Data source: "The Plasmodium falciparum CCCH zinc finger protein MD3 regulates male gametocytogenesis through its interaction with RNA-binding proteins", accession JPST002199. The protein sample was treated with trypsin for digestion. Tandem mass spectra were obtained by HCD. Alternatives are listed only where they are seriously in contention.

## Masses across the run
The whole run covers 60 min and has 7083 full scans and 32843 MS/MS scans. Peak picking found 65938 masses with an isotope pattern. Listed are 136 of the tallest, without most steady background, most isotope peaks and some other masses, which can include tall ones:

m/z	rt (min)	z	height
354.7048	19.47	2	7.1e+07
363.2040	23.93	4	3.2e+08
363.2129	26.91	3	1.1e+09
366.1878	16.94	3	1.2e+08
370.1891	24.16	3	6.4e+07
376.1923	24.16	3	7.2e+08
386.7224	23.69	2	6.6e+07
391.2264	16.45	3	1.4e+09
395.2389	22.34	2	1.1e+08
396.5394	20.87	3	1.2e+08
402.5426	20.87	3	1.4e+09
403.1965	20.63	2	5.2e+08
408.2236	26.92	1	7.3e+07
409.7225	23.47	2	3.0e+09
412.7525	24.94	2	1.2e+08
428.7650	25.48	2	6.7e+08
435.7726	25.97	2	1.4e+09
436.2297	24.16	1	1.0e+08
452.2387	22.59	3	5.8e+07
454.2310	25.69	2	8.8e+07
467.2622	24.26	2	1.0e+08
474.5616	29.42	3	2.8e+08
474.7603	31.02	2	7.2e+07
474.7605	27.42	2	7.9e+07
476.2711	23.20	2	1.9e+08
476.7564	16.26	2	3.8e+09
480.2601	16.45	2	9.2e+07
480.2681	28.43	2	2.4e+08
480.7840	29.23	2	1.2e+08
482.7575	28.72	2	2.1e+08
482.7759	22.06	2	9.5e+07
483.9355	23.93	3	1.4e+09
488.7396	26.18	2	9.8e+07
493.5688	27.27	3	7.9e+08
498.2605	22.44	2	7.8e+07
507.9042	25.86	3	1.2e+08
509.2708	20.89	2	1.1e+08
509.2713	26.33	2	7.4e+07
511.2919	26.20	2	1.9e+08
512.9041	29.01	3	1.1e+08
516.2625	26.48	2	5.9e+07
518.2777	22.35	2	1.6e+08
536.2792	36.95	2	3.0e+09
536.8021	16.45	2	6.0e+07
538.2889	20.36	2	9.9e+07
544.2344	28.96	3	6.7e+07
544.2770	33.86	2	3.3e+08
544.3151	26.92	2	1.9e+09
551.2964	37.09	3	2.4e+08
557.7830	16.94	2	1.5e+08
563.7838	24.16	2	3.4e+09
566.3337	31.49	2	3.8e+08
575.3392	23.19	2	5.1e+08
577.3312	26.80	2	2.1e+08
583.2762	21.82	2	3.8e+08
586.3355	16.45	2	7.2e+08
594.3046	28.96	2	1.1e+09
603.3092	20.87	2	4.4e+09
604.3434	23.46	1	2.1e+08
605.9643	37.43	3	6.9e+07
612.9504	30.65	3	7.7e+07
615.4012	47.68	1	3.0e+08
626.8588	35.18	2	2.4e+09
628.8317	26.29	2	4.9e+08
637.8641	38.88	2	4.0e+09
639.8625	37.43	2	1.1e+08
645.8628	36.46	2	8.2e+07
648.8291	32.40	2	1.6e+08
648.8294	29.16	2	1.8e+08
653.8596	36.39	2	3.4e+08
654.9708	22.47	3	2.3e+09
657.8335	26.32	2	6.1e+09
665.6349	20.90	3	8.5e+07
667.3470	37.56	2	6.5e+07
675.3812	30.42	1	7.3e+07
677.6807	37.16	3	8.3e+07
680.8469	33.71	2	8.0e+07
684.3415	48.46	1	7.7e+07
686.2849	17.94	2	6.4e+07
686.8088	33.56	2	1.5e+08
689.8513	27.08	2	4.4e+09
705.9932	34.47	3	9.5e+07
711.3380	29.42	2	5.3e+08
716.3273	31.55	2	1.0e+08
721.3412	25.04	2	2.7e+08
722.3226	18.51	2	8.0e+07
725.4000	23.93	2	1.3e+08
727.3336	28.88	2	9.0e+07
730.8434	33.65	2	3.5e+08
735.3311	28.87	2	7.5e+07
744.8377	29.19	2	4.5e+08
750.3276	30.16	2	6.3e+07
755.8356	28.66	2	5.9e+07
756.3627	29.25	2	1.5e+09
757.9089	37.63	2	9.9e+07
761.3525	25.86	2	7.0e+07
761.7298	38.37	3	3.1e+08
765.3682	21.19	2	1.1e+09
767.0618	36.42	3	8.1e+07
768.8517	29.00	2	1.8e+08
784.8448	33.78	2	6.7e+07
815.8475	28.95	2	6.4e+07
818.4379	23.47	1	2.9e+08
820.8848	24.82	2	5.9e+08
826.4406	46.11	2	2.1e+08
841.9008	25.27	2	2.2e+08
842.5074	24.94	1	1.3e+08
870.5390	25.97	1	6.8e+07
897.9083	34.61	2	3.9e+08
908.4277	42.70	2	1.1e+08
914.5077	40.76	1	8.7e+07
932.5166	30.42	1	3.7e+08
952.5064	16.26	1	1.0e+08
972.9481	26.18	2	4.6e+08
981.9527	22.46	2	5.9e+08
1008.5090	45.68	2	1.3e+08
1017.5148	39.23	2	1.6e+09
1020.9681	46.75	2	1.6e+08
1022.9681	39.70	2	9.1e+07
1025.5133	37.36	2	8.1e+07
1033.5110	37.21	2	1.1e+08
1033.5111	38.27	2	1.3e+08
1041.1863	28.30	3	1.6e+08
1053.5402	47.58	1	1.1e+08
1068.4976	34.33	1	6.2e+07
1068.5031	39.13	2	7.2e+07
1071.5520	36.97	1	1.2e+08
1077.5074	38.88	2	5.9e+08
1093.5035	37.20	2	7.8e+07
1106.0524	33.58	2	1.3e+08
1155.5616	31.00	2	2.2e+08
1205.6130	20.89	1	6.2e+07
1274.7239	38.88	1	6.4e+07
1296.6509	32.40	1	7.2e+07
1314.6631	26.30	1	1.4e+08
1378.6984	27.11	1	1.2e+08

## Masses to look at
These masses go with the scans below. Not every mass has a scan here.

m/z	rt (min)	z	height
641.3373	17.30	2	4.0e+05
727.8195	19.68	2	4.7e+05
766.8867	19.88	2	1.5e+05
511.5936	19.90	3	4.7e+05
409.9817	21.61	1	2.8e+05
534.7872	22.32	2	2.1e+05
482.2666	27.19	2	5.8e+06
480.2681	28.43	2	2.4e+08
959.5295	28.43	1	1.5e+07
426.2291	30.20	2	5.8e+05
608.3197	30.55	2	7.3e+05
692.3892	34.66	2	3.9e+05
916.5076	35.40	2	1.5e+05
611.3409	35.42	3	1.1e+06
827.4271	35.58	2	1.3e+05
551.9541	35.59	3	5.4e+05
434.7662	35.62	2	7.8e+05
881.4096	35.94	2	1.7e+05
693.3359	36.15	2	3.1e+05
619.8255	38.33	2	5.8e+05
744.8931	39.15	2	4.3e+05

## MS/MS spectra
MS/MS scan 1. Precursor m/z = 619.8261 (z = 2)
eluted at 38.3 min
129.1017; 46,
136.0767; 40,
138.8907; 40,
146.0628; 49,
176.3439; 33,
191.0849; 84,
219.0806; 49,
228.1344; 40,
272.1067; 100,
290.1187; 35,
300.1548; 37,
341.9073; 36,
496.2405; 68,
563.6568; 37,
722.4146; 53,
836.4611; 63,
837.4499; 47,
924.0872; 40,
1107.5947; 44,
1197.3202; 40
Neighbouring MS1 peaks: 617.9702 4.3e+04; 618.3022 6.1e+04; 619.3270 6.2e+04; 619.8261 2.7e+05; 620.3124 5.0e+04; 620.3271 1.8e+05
Assignment: MSALNLIDAYK (99%)
Assigned peaks:
129.1017; 46 [y1-H2O],
136.0767; 40 [immonium Y],
138.8907; 40 [?],
146.0628; 49 [?],
176.3439; 33 [?],
191.0849; 84 [a2],
219.0806; 49 [b2],
228.1344; 40 [int. LN],
272.1067; 100 [b3-H2O],
290.1187; 35 [b3],
300.1548; 37 [int. IDA],
341.9073; 36 [?],
496.2405; 68 [y4],
563.6568; 37 [?],
722.4146; 53 [y6],
836.4611; 63 [y7],
837.4499; 47 [?],
924.0872; 40 [?],
1107.5947; 44 [y10],
1197.3202; 40 [?]

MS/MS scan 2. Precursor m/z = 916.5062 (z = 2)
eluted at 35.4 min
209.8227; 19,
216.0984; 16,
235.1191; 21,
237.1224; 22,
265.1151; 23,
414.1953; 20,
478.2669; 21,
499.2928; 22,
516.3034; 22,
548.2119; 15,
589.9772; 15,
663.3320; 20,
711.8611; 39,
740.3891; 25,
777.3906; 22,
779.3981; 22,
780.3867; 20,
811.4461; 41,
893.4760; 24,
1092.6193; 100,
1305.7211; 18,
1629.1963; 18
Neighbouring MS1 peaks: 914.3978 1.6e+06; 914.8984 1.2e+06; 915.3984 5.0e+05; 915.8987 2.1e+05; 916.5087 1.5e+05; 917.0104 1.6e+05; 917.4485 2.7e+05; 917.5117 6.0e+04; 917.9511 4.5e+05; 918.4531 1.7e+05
Assignment: TPTNINVPIAPHVSLMK (90%)
Assigned peaks:
209.8227; 19 [?],
216.0984; 16 [?],
235.1191; 21 [?],
237.1224; 22 [?],
265.1151; 23 [?],
414.1953; 20 [b4],
478.2669; 21 [y4],
499.2928; 22 [?],
516.3034; 22 [?],
548.2119; 15 [?],
589.9772; 15 [?],
663.3320; 20 [?],
711.8611; 39 [?],
740.3891; 25 [b7],
777.3906; 22 [?],
779.3981; 22 [?],
780.3867; 20 [?],
811.4461; 41 [y7],
893.4760; 24 [?],
1092.6193; 100 [y10],
1305.7211; 18 [y12],
1629.1963; 18 [?]

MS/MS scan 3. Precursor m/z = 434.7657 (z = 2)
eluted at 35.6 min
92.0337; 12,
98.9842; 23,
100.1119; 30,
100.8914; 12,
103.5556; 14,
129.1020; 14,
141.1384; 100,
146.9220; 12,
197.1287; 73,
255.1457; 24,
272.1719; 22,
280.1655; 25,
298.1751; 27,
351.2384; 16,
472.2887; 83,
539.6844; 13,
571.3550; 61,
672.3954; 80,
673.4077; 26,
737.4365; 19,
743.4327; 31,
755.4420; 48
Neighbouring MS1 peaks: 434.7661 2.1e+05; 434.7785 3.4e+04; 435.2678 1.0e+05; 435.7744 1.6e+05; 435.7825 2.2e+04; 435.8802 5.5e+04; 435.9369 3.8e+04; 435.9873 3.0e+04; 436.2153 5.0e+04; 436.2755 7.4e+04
Assignment: LSPVISPR (80%)
Assigned peaks:
92.0337; 12 [?],
98.9842; 23 [?],
100.1119; 30 [?],
100.8914; 12 [?],
103.5556; 14 [?],
129.1020; 14 [?],
141.1384; 100 [?],
146.9220; 12 [?],
197.1287; 73 [int. PV],
255.1457; 24 [y2-NH3],
272.1719; 22 [y2],
280.1655; 25 [b3-H2O],
298.1751; 27 [b3],
351.2384; 16 [?],
472.2887; 83 [y4],
539.6844; 13 [?],
571.3550; 61 [y5],
672.3954; 80 [?],
673.4077; 26 [?],
737.4365; 19 [y7-H2O],
743.4327; 31 [?],
755.4420; 48 [y7]

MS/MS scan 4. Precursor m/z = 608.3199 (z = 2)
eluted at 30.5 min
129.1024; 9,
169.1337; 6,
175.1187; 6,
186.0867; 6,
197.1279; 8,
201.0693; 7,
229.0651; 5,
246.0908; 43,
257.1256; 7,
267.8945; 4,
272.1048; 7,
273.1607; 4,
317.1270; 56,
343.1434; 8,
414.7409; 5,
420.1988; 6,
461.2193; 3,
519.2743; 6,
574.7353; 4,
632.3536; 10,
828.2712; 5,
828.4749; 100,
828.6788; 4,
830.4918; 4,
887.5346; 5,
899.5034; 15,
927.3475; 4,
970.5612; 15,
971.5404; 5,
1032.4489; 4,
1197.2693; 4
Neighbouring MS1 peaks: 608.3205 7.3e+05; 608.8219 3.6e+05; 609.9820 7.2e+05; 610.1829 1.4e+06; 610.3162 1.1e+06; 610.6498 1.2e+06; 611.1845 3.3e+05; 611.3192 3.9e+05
Assignment: MNAAPVIVGGMR (99%)
Assigned peaks:
129.1024; 9 [?],
169.1337; 6 [int. PV-CO],
175.1187; 6 [y1],
186.0867; 6 [int. NA],
197.1279; 8 [int. PV],
201.0693; 7 [?],
229.0651; 5 [b2-NH3],
246.0908; 43 [b2],
257.1256; 7 [int. NAA],
267.8945; 4 [?],
272.1048; 7 [?],
273.1607; 4 [?],
317.1270; 56 [b3],
343.1434; 8 [?],
414.7409; 5 [y8^2+],
420.1988; 6 [y4],
461.2193; 3 [?],
519.2743; 6 [y5],
574.7353; 4 [?],
632.3536; 10 [y6],
828.2712; 5 [?],
828.4749; 100 [y8],
828.6788; 4 [?],
830.4918; 4 [?],
887.5346; 5 [?],
899.5034; 15 [y9],
927.3475; 4 [?],
970.5612; 15 [?],
971.5404; 5 [?],
1032.4489; 4 [?],
1197.2693; 4 [?]

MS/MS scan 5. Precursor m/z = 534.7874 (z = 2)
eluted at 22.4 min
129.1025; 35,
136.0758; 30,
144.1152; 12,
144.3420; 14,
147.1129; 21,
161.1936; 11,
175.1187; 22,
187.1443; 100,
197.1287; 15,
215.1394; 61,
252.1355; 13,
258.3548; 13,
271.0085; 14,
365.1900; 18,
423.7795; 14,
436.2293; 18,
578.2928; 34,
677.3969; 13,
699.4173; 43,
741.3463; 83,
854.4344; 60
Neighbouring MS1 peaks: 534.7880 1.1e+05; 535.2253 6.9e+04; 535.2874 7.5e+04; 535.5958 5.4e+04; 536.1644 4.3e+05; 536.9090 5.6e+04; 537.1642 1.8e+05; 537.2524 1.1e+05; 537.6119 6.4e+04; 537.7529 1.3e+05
Assignment: TLIYSTNTR (90%)
Assigned peaks:
129.1025; 35 [?],
136.0758; 30 [immonium Y],
144.1152; 12 [?],
144.3420; 14 [?],
147.1129; 21 [?],
161.1936; 11 [?],
175.1187; 22 [y1],
187.1443; 100 [a2],
197.1287; 15 [b2-H2O],
215.1394; 61 [b2],
252.1355; 13 [?],
258.3548; 13 [?],
271.0085; 14 [?],
365.1900; 18 [?],
423.7795; 14 [?],
436.2293; 18 [?],
578.2928; 34 [y5],
677.3969; 13 [?],
699.4173; 43 [?],
741.3463; 83 [y6],
854.4344; 60 [y7]

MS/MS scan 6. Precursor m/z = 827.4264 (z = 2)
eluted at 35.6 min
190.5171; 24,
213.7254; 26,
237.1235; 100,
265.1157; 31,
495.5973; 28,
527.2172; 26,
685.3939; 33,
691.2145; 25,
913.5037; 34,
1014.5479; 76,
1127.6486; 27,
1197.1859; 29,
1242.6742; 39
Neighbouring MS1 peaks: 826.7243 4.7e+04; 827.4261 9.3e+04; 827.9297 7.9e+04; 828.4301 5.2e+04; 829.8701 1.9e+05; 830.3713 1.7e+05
Assignment: TYFDITIDDKPLGR (90%)
Assigned peaks:
190.5171; 24 [?],
213.7254; 26 [?],
237.1235; 100 [a2],
265.1157; 31 [b2],
495.5973; 28 [?],
527.2172; 26 [b4],
685.3939; 33 [y6],
691.2145; 25 [?],
913.5037; 34 [y8],
1014.5479; 76 [y9],
1127.6486; 27 [y10],
1197.1859; 29 [?],
1242.6742; 39 [y11]

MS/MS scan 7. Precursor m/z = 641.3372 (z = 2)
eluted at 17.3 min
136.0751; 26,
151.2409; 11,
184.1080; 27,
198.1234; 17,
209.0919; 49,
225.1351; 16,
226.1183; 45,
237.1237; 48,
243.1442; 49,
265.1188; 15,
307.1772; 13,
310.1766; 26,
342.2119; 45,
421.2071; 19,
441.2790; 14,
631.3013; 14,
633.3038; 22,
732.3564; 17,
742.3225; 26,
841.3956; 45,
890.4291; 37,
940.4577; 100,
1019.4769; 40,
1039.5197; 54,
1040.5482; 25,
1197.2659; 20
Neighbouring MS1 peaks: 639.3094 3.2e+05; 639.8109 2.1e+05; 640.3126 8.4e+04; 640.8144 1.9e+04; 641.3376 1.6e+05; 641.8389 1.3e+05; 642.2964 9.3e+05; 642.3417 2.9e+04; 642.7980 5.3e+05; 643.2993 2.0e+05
Assignment: NKVVVTSDEYK (99%)
Assigned peaks:
136.0751; 26 [immonium Y],
151.2409; 11 [?],
184.1080; 27 [?],
198.1234; 17 [?],
209.0919; 49 [?],
225.1351; 16 [b2-H2O],
226.1183; 45 [b2-NH3],
237.1237; 48 [?],
243.1442; 49 [b2],
265.1188; 15 [?],
307.1772; 13 [?],
310.1766; 26 [y2],
342.2119; 45 [b3],
421.2071; 19 [y7^2+],
441.2790; 14 [b4],
631.3013; 14 [?],
633.3038; 22 [?],
732.3564; 17 [?],
742.3225; 26 [y6],
841.3956; 45 [y7],
890.4291; 37 [?],
940.4577; 100 [y8],
1019.4769; 40 [?],
1039.5197; 54 [y9],
1040.5482; 25 [?],
1197.2659; 20 [?]

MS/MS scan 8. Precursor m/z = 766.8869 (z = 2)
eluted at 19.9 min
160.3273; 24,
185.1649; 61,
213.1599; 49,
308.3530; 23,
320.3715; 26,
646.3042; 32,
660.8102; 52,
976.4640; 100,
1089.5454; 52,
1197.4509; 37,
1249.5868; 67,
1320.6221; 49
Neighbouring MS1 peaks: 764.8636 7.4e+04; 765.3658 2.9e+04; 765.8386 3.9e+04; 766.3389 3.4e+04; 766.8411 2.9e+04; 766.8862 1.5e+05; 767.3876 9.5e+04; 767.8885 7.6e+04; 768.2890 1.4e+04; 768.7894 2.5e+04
Assignment: VLAC[Carbamidomethyl]ISSRPGQC[Carbamidomethyl]GK (90%)
Assigned peaks:
160.3273; 24 [?],
185.1649; 61 [a2],
213.1599; 49 [b2],
308.3530; 23 [?],
320.3715; 26 [?],
646.3042; 32 [y6],
660.8102; 52 [y12^2+],
976.4640; 100 [y9],
1089.5454; 52 [y10],
1197.4509; 37 [?],
1249.5868; 67 [y11],
1320.6221; 49 [y12]

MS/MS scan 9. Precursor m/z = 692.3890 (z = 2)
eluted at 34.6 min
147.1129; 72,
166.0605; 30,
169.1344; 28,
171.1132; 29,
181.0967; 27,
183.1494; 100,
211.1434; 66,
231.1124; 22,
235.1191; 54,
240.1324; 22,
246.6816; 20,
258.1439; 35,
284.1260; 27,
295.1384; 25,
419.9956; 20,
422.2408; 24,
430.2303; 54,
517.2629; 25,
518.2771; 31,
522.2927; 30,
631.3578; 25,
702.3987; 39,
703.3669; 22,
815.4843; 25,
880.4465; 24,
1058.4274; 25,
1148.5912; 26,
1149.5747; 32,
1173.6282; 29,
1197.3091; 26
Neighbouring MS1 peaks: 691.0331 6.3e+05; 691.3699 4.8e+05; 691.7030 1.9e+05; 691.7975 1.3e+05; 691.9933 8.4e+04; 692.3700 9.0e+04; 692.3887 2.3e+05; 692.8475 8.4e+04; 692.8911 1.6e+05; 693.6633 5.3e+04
Assignment: PLETQLAIEEIK (80%) / PLETQLALEEIK (20%)
Assigned peaks (best match):
147.1129; 72 [y1],
166.0605; 30 [?],
169.1344; 28 [?],
171.1132; 29 [?],
181.0967; 27 [?],
183.1494; 100 [a2],
211.1434; 66 [b2],
231.1124; 22 [?],
235.1191; 54 [?],
240.1324; 22 [?],
246.6816; 20 [?],
258.1439; 35 [?],
284.1260; 27 [?],
295.1384; 25 [?],
419.9956; 20 [?],
422.2408; 24 [?],
430.2303; 54 [?],
517.2629; 25 [?],
518.2771; 31 [y4],
522.2927; 30 [?],
631.3578; 25 [y5],
702.3987; 39 [y6],
703.3669; 22 [?],
815.4843; 25 [y7],
880.4465; 24 [?],
1058.4274; 25 [?],
1148.5912; 26 [?],
1149.5747; 32 [?],
1173.6282; 29 [y10],
1197.3091; 26 [?]

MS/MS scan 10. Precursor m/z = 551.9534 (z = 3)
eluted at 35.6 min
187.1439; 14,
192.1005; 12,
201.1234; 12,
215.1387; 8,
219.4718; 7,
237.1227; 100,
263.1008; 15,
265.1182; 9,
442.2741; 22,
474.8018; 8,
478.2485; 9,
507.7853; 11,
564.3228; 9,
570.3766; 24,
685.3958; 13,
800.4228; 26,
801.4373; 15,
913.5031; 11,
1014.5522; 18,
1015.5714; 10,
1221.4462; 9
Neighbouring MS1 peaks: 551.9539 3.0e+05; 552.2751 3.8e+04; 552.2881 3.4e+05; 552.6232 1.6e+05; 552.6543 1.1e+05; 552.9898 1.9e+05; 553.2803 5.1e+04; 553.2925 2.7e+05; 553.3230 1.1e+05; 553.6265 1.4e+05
The same neutral mass as scan 6, at another charge and at about the same time. Shared peaks include that scan's b2, y6, y8 and y9.
Assignment: TYFDITIDDKPLGR (99%)
Assigned peaks:
187.1439; 14 [int. IT-CO],
192.1005; 12 [?],
201.1234; 12 [?],
215.1387; 8 [int. IT],
219.4718; 7 [?],
237.1227; 100 [a2],
263.1008; 15 [int. FD],
265.1182; 9 [b2],
442.2741; 22 [y4],
474.8018; 8 [?],
478.2485; 9 [?],
507.7853; 11 [y9^2+],
564.3228; 9 [y10^2+],
570.3766; 24 [y5],
685.3958; 13 [y6],
800.4228; 26 [y7],
801.4373; 15 [?],
913.5031; 11 [y8],
1014.5522; 18 [y9],
1015.5714; 10 [?],
1221.4462; 9 [?]

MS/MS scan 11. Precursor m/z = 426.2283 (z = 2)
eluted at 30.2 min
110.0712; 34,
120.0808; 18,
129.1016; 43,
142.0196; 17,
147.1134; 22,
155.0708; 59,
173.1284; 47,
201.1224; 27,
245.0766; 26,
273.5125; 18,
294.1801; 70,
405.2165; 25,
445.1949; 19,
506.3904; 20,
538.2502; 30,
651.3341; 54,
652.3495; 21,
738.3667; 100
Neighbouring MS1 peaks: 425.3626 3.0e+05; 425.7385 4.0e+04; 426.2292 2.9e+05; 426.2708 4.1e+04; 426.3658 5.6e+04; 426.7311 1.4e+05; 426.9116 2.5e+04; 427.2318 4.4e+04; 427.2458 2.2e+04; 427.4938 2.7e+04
Assignment: ISLDEFK (99%)
Assigned peaks:
110.0712; 34 [?],
120.0808; 18 [immonium F],
129.1016; 43 [y1-H2O],
142.0196; 17 [?],
147.1134; 22 [y1],
155.0708; 59 [?],
173.1284; 47 [a2],
201.1224; 27 [b2],
245.0766; 26 [int. DE],
273.5125; 18 [?],
294.1801; 70 [y2],
405.2165; 25 [y3-H2O],
445.1949; 19 [int. SLDE],
506.3904; 20 [?],
538.2502; 30 [y4],
651.3341; 54 [y5],
652.3495; 21 [?],
738.3667; 100 [y6]

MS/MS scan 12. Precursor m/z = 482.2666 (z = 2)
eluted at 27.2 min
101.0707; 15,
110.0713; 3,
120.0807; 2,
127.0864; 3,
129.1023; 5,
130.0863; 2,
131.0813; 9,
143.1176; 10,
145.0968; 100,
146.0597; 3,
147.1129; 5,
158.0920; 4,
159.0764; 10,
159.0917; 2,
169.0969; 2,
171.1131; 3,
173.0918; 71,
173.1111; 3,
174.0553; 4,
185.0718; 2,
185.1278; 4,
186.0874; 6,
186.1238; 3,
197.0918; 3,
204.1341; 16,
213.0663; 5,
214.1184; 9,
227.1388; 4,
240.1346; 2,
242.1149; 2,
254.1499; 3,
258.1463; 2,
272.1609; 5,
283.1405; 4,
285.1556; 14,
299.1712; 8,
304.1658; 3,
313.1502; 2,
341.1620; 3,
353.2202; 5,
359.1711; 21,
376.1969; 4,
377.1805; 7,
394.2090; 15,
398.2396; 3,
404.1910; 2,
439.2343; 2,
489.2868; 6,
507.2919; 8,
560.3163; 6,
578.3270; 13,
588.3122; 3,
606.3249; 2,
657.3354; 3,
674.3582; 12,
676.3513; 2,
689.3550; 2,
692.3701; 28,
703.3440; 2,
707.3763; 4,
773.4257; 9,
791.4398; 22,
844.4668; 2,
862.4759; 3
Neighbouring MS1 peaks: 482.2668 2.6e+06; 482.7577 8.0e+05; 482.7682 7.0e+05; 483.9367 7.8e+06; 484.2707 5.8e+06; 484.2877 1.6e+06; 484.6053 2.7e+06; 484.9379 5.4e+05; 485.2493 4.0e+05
Assignment: TAVNALW[Trp->Kynurenin]GK (90%)
Assigned peaks:
101.0707; 15 [?],
110.0713; 3 [?],
120.0807; 2 [?],
127.0864; 3 [?],
129.1023; 5 [y1-H2O],
130.0863; 2 [y1-NH3],
131.0813; 9 [?],
143.1176; 10 [int. AV-CO],
145.0968; 100 [a2],
146.0597; 3 [?],
147.1129; 5 [y1],
158.0920; 4 [int. NA-CO],
159.0764; 10 [?],
159.0917; 2 [immonium W],
169.0969; 2 [?],
171.1131; 3 [int. AV],
173.0918; 71 [b2],
173.1111; 3 [?],
174.0553; 4 [?],
185.0718; 2 [?],
185.1278; 4 [int. AL],
186.0874; 6 [int. NA],
186.1238; 3 [y2-H2O],
197.0918; 3 [?],
204.1341; 16 [y2],
213.0663; 5 [?],
214.1184; 9 [int. VN],
227.1388; 4 [?],
240.1346; 2 [?],
242.1149; 2 [?],
254.1499; 3 [y4^2+],
258.1463; 2 [?],
272.1609; 5 [b3],
283.1405; 4 [?],
285.1556; 14 [int. AVN],
299.1712; 8 [int. NAL],
304.1658; 3 [int. LW[Trp->Kynurenin]],
313.1502; 2 [?],
341.1620; 3 [?],
353.2202; 5 [?],
359.1711; 21 [?],
376.1969; 4 [y3-H2O],
377.1805; 7 [y3-NH3],
394.2090; 15 [y3],
398.2396; 3 [int. VNAL],
404.1910; 2 [?],
439.2343; 2 [b5-H2O],
489.2868; 6 [?],
507.2919; 8 [y4],
560.3163; 6 [?],
578.3270; 13 [y5],
588.3122; 3 [?],
606.3249; 2 [?],
657.3354; 3 [?],
674.3582; 12 [?],
676.3513; 2 [?],
689.3550; 2 [?],
692.3701; 28 [y6],
703.3440; 2 [?],
707.3763; 4 [?],
773.4257; 9 [?],
791.4398; 22 [y7],
844.4668; 2 [?],
862.4759; 3 [y8]

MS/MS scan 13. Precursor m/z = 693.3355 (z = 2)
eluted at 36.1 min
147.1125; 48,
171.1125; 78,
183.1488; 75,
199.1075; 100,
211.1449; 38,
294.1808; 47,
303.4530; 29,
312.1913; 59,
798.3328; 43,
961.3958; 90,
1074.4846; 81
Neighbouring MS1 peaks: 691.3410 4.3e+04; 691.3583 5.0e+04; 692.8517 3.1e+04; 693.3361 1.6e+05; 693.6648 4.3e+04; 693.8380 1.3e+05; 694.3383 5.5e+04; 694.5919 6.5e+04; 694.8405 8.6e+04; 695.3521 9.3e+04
Assignment: TPILYMDEEFK (99%)
Assigned peaks:
147.1125; 48 [y1],
171.1125; 78 [a2],
183.1488; 75 [int. PI-CO],
199.1075; 100 [b2],
211.1449; 38 [int. PI],
294.1808; 47 [y2],
303.4530; 29 [?],
312.1913; 59 [b3],
798.3328; 43 [y6],
961.3958; 90 [y7],
1074.4846; 81 [y8]

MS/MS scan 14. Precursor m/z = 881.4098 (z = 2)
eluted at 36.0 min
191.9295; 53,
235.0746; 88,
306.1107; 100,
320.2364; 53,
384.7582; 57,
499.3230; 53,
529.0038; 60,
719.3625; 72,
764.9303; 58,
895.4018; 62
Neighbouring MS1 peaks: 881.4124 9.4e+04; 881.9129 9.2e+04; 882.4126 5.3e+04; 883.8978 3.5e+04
Assignment: SM[Oxidation]AASGNLGHTPFVDEL (60%)
Assigned peaks:
191.9295; 53 [?],
235.0746; 88 [b2],
306.1107; 100 [b3],
320.2364; 53 [?],
384.7582; 57 [?],
499.3230; 53 [?],
529.0038; 60 [?],
719.3625; 72 [y6],
764.9303; 58 [?],
895.4018; 62 [?]

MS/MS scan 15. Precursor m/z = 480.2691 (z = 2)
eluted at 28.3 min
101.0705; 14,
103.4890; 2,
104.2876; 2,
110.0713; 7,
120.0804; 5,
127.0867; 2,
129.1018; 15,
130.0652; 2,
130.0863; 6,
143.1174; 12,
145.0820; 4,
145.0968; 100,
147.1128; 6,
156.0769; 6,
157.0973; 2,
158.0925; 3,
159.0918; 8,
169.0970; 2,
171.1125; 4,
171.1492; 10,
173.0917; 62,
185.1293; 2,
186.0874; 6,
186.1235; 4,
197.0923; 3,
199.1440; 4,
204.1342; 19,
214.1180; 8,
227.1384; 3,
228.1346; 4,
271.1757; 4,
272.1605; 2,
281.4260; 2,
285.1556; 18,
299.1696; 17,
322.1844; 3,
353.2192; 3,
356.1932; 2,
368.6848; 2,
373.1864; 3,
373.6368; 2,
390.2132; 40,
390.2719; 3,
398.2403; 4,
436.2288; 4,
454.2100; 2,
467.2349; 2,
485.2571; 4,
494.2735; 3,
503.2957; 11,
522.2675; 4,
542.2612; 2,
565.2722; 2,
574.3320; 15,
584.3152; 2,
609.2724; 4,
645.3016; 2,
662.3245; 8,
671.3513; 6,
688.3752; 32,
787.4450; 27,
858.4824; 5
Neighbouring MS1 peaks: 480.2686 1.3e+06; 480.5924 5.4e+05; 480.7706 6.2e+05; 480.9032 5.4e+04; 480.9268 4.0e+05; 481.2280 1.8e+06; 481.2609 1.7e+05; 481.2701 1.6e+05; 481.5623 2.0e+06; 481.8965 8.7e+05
Against scan 12, this peptide measures about 4.00 Da lighter. The peaks in common include scan 12's b2, b3, y1 and y2. Moved by the same mass: that scan's y3 to 390.21, y4 to 503.30, y5 to 574.33, y6 to 688.38, y7 to 787.45.
Assignment: TAVNALWGK (99%)
Assigned peaks:
101.0705; 14 [?],
103.4890; 2 [?],
104.2876; 2 [?],
110.0713; 7 [?],
120.0804; 5 [?],
127.0867; 2 [?],
129.1018; 15 [y1-H2O],
130.0652; 2 [?],
130.0863; 6 [y1-NH3],
143.1174; 12 [int. AV-CO],
145.0820; 4 [?],
145.0968; 100 [a2],
147.1128; 6 [y1],
156.0769; 6 [?],
157.0973; 2 [?],
158.0925; 3 [int. NA-CO],
159.0918; 8 [immonium W],
169.0970; 2 [?],
171.1125; 4 [int. AV],
171.1492; 10 [?],
173.0917; 62 [b2],
185.1293; 2 [int. AL],
186.0874; 6 [int. NA],
186.1235; 4 [y2-H2O],
197.0923; 3 [?],
199.1440; 4 [?],
204.1342; 19 [y2],
214.1180; 8 [int. VN],
227.1384; 3 [?],
228.1346; 4 [?],
271.1757; 4 [?],
272.1605; 2 [b3],
281.4260; 2 [?],
285.1556; 18 [int. AVN],
299.1696; 17 [int. NAL],
322.1844; 3 [?],
353.2192; 3 [?],
356.1932; 2 [int. AVNA],
368.6848; 2 [?],
373.1864; 3 [y3-NH3],
373.6368; 2 [?],
390.2132; 40 [y3],
390.2719; 3 [?],
398.2403; 4 [int. VNAL],
436.2288; 4 [?],
454.2100; 2 [?],
467.2349; 2 [?],
485.2571; 4 [?],
494.2735; 3 [?],
503.2957; 11 [y4],
522.2675; 4 [?],
542.2612; 2 [?],
565.2722; 2 [?],
574.3320; 15 [y5],
584.3152; 2 [?],
609.2724; 4 [?],
645.3016; 2 [?],
662.3245; 8 [?],
671.3513; 6 [y6-NH3],
688.3752; 32 [y6],
787.4450; 27 [y7],
858.4824; 5 [y8]

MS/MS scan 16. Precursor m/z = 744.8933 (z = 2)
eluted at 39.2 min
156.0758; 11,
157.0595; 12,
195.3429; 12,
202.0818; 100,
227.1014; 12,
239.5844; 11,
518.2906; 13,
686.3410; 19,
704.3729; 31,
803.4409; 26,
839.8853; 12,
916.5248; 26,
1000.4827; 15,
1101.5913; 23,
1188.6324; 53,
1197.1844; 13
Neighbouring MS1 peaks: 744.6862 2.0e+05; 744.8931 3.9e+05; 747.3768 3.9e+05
Assignment: SNVSNALVWELTR (99%)
Assigned peaks:
156.0758; 11 [?],
157.0595; 12 [?],
195.3429; 12 [?],
202.0818; 100 [b2],
227.1014; 12 [?],
239.5844; 11 [?],
518.2906; 13 [y4],
686.3410; 19 [b7],
704.3729; 31 [y5],
803.4409; 26 [y6],
839.8853; 12 [?],
916.5248; 26 [y7],
1000.4827; 15 [?],
1101.5913; 23 [y9],
1188.6324; 53 [y10],
1197.1844; 13 [?]

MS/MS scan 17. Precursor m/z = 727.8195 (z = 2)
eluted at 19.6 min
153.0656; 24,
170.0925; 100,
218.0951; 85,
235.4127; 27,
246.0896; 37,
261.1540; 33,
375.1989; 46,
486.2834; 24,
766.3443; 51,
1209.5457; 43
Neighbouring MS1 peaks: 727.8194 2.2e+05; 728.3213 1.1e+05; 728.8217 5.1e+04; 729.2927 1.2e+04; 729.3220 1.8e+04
Assignment: NMNDTLNNYNNK (90%)
Assigned peaks:
153.0656; 24 [?],
170.0925; 100 [?],
218.0951; 85 [a2],
235.4127; 27 [?],
246.0896; 37 [b2],
261.1540; 33 [y2],
375.1989; 46 [y3],
486.2834; 24 [?],
766.3443; 51 [y6],
1209.5457; 43 [y10]

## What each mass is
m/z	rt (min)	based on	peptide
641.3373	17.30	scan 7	NKVVVTSDEYK
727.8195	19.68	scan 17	NMNDTLNNYNNK
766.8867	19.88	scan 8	VLAC[Carbamidomethyl]ISSRPGQC[Carbamidomethyl]GK
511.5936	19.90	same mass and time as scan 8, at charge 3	VLAC[Carbamidomethyl]ISSRPGQC[Carbamidomethyl]GK
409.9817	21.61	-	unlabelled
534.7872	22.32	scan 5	TLIYSTNTR
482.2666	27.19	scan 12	TAVNALW[Trp->Kynurenin]GK
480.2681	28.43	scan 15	TAVNALWGK
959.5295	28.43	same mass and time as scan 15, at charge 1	TAVNALWGK
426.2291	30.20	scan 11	ISLDEFK
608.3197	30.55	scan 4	MNAAPVIVGGMR
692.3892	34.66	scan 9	PLETQLAIEEIK (I or L uncertain)
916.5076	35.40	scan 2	TPTNINVPIAPHVSLMK
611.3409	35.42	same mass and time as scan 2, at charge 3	TPTNINVPIAPHVSLMK
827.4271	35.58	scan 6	TYFDITIDDKPLGR
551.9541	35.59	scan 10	TYFDITIDDKPLGR
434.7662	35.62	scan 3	LSPVISPR (uncertain)
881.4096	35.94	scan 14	SM[Oxidation]AASGNLGHTPFVDEL (uncertain)
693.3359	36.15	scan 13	TPILYMDEEFK
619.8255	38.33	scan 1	MSALNLIDAYK
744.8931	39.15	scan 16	SNVSNALVWELTR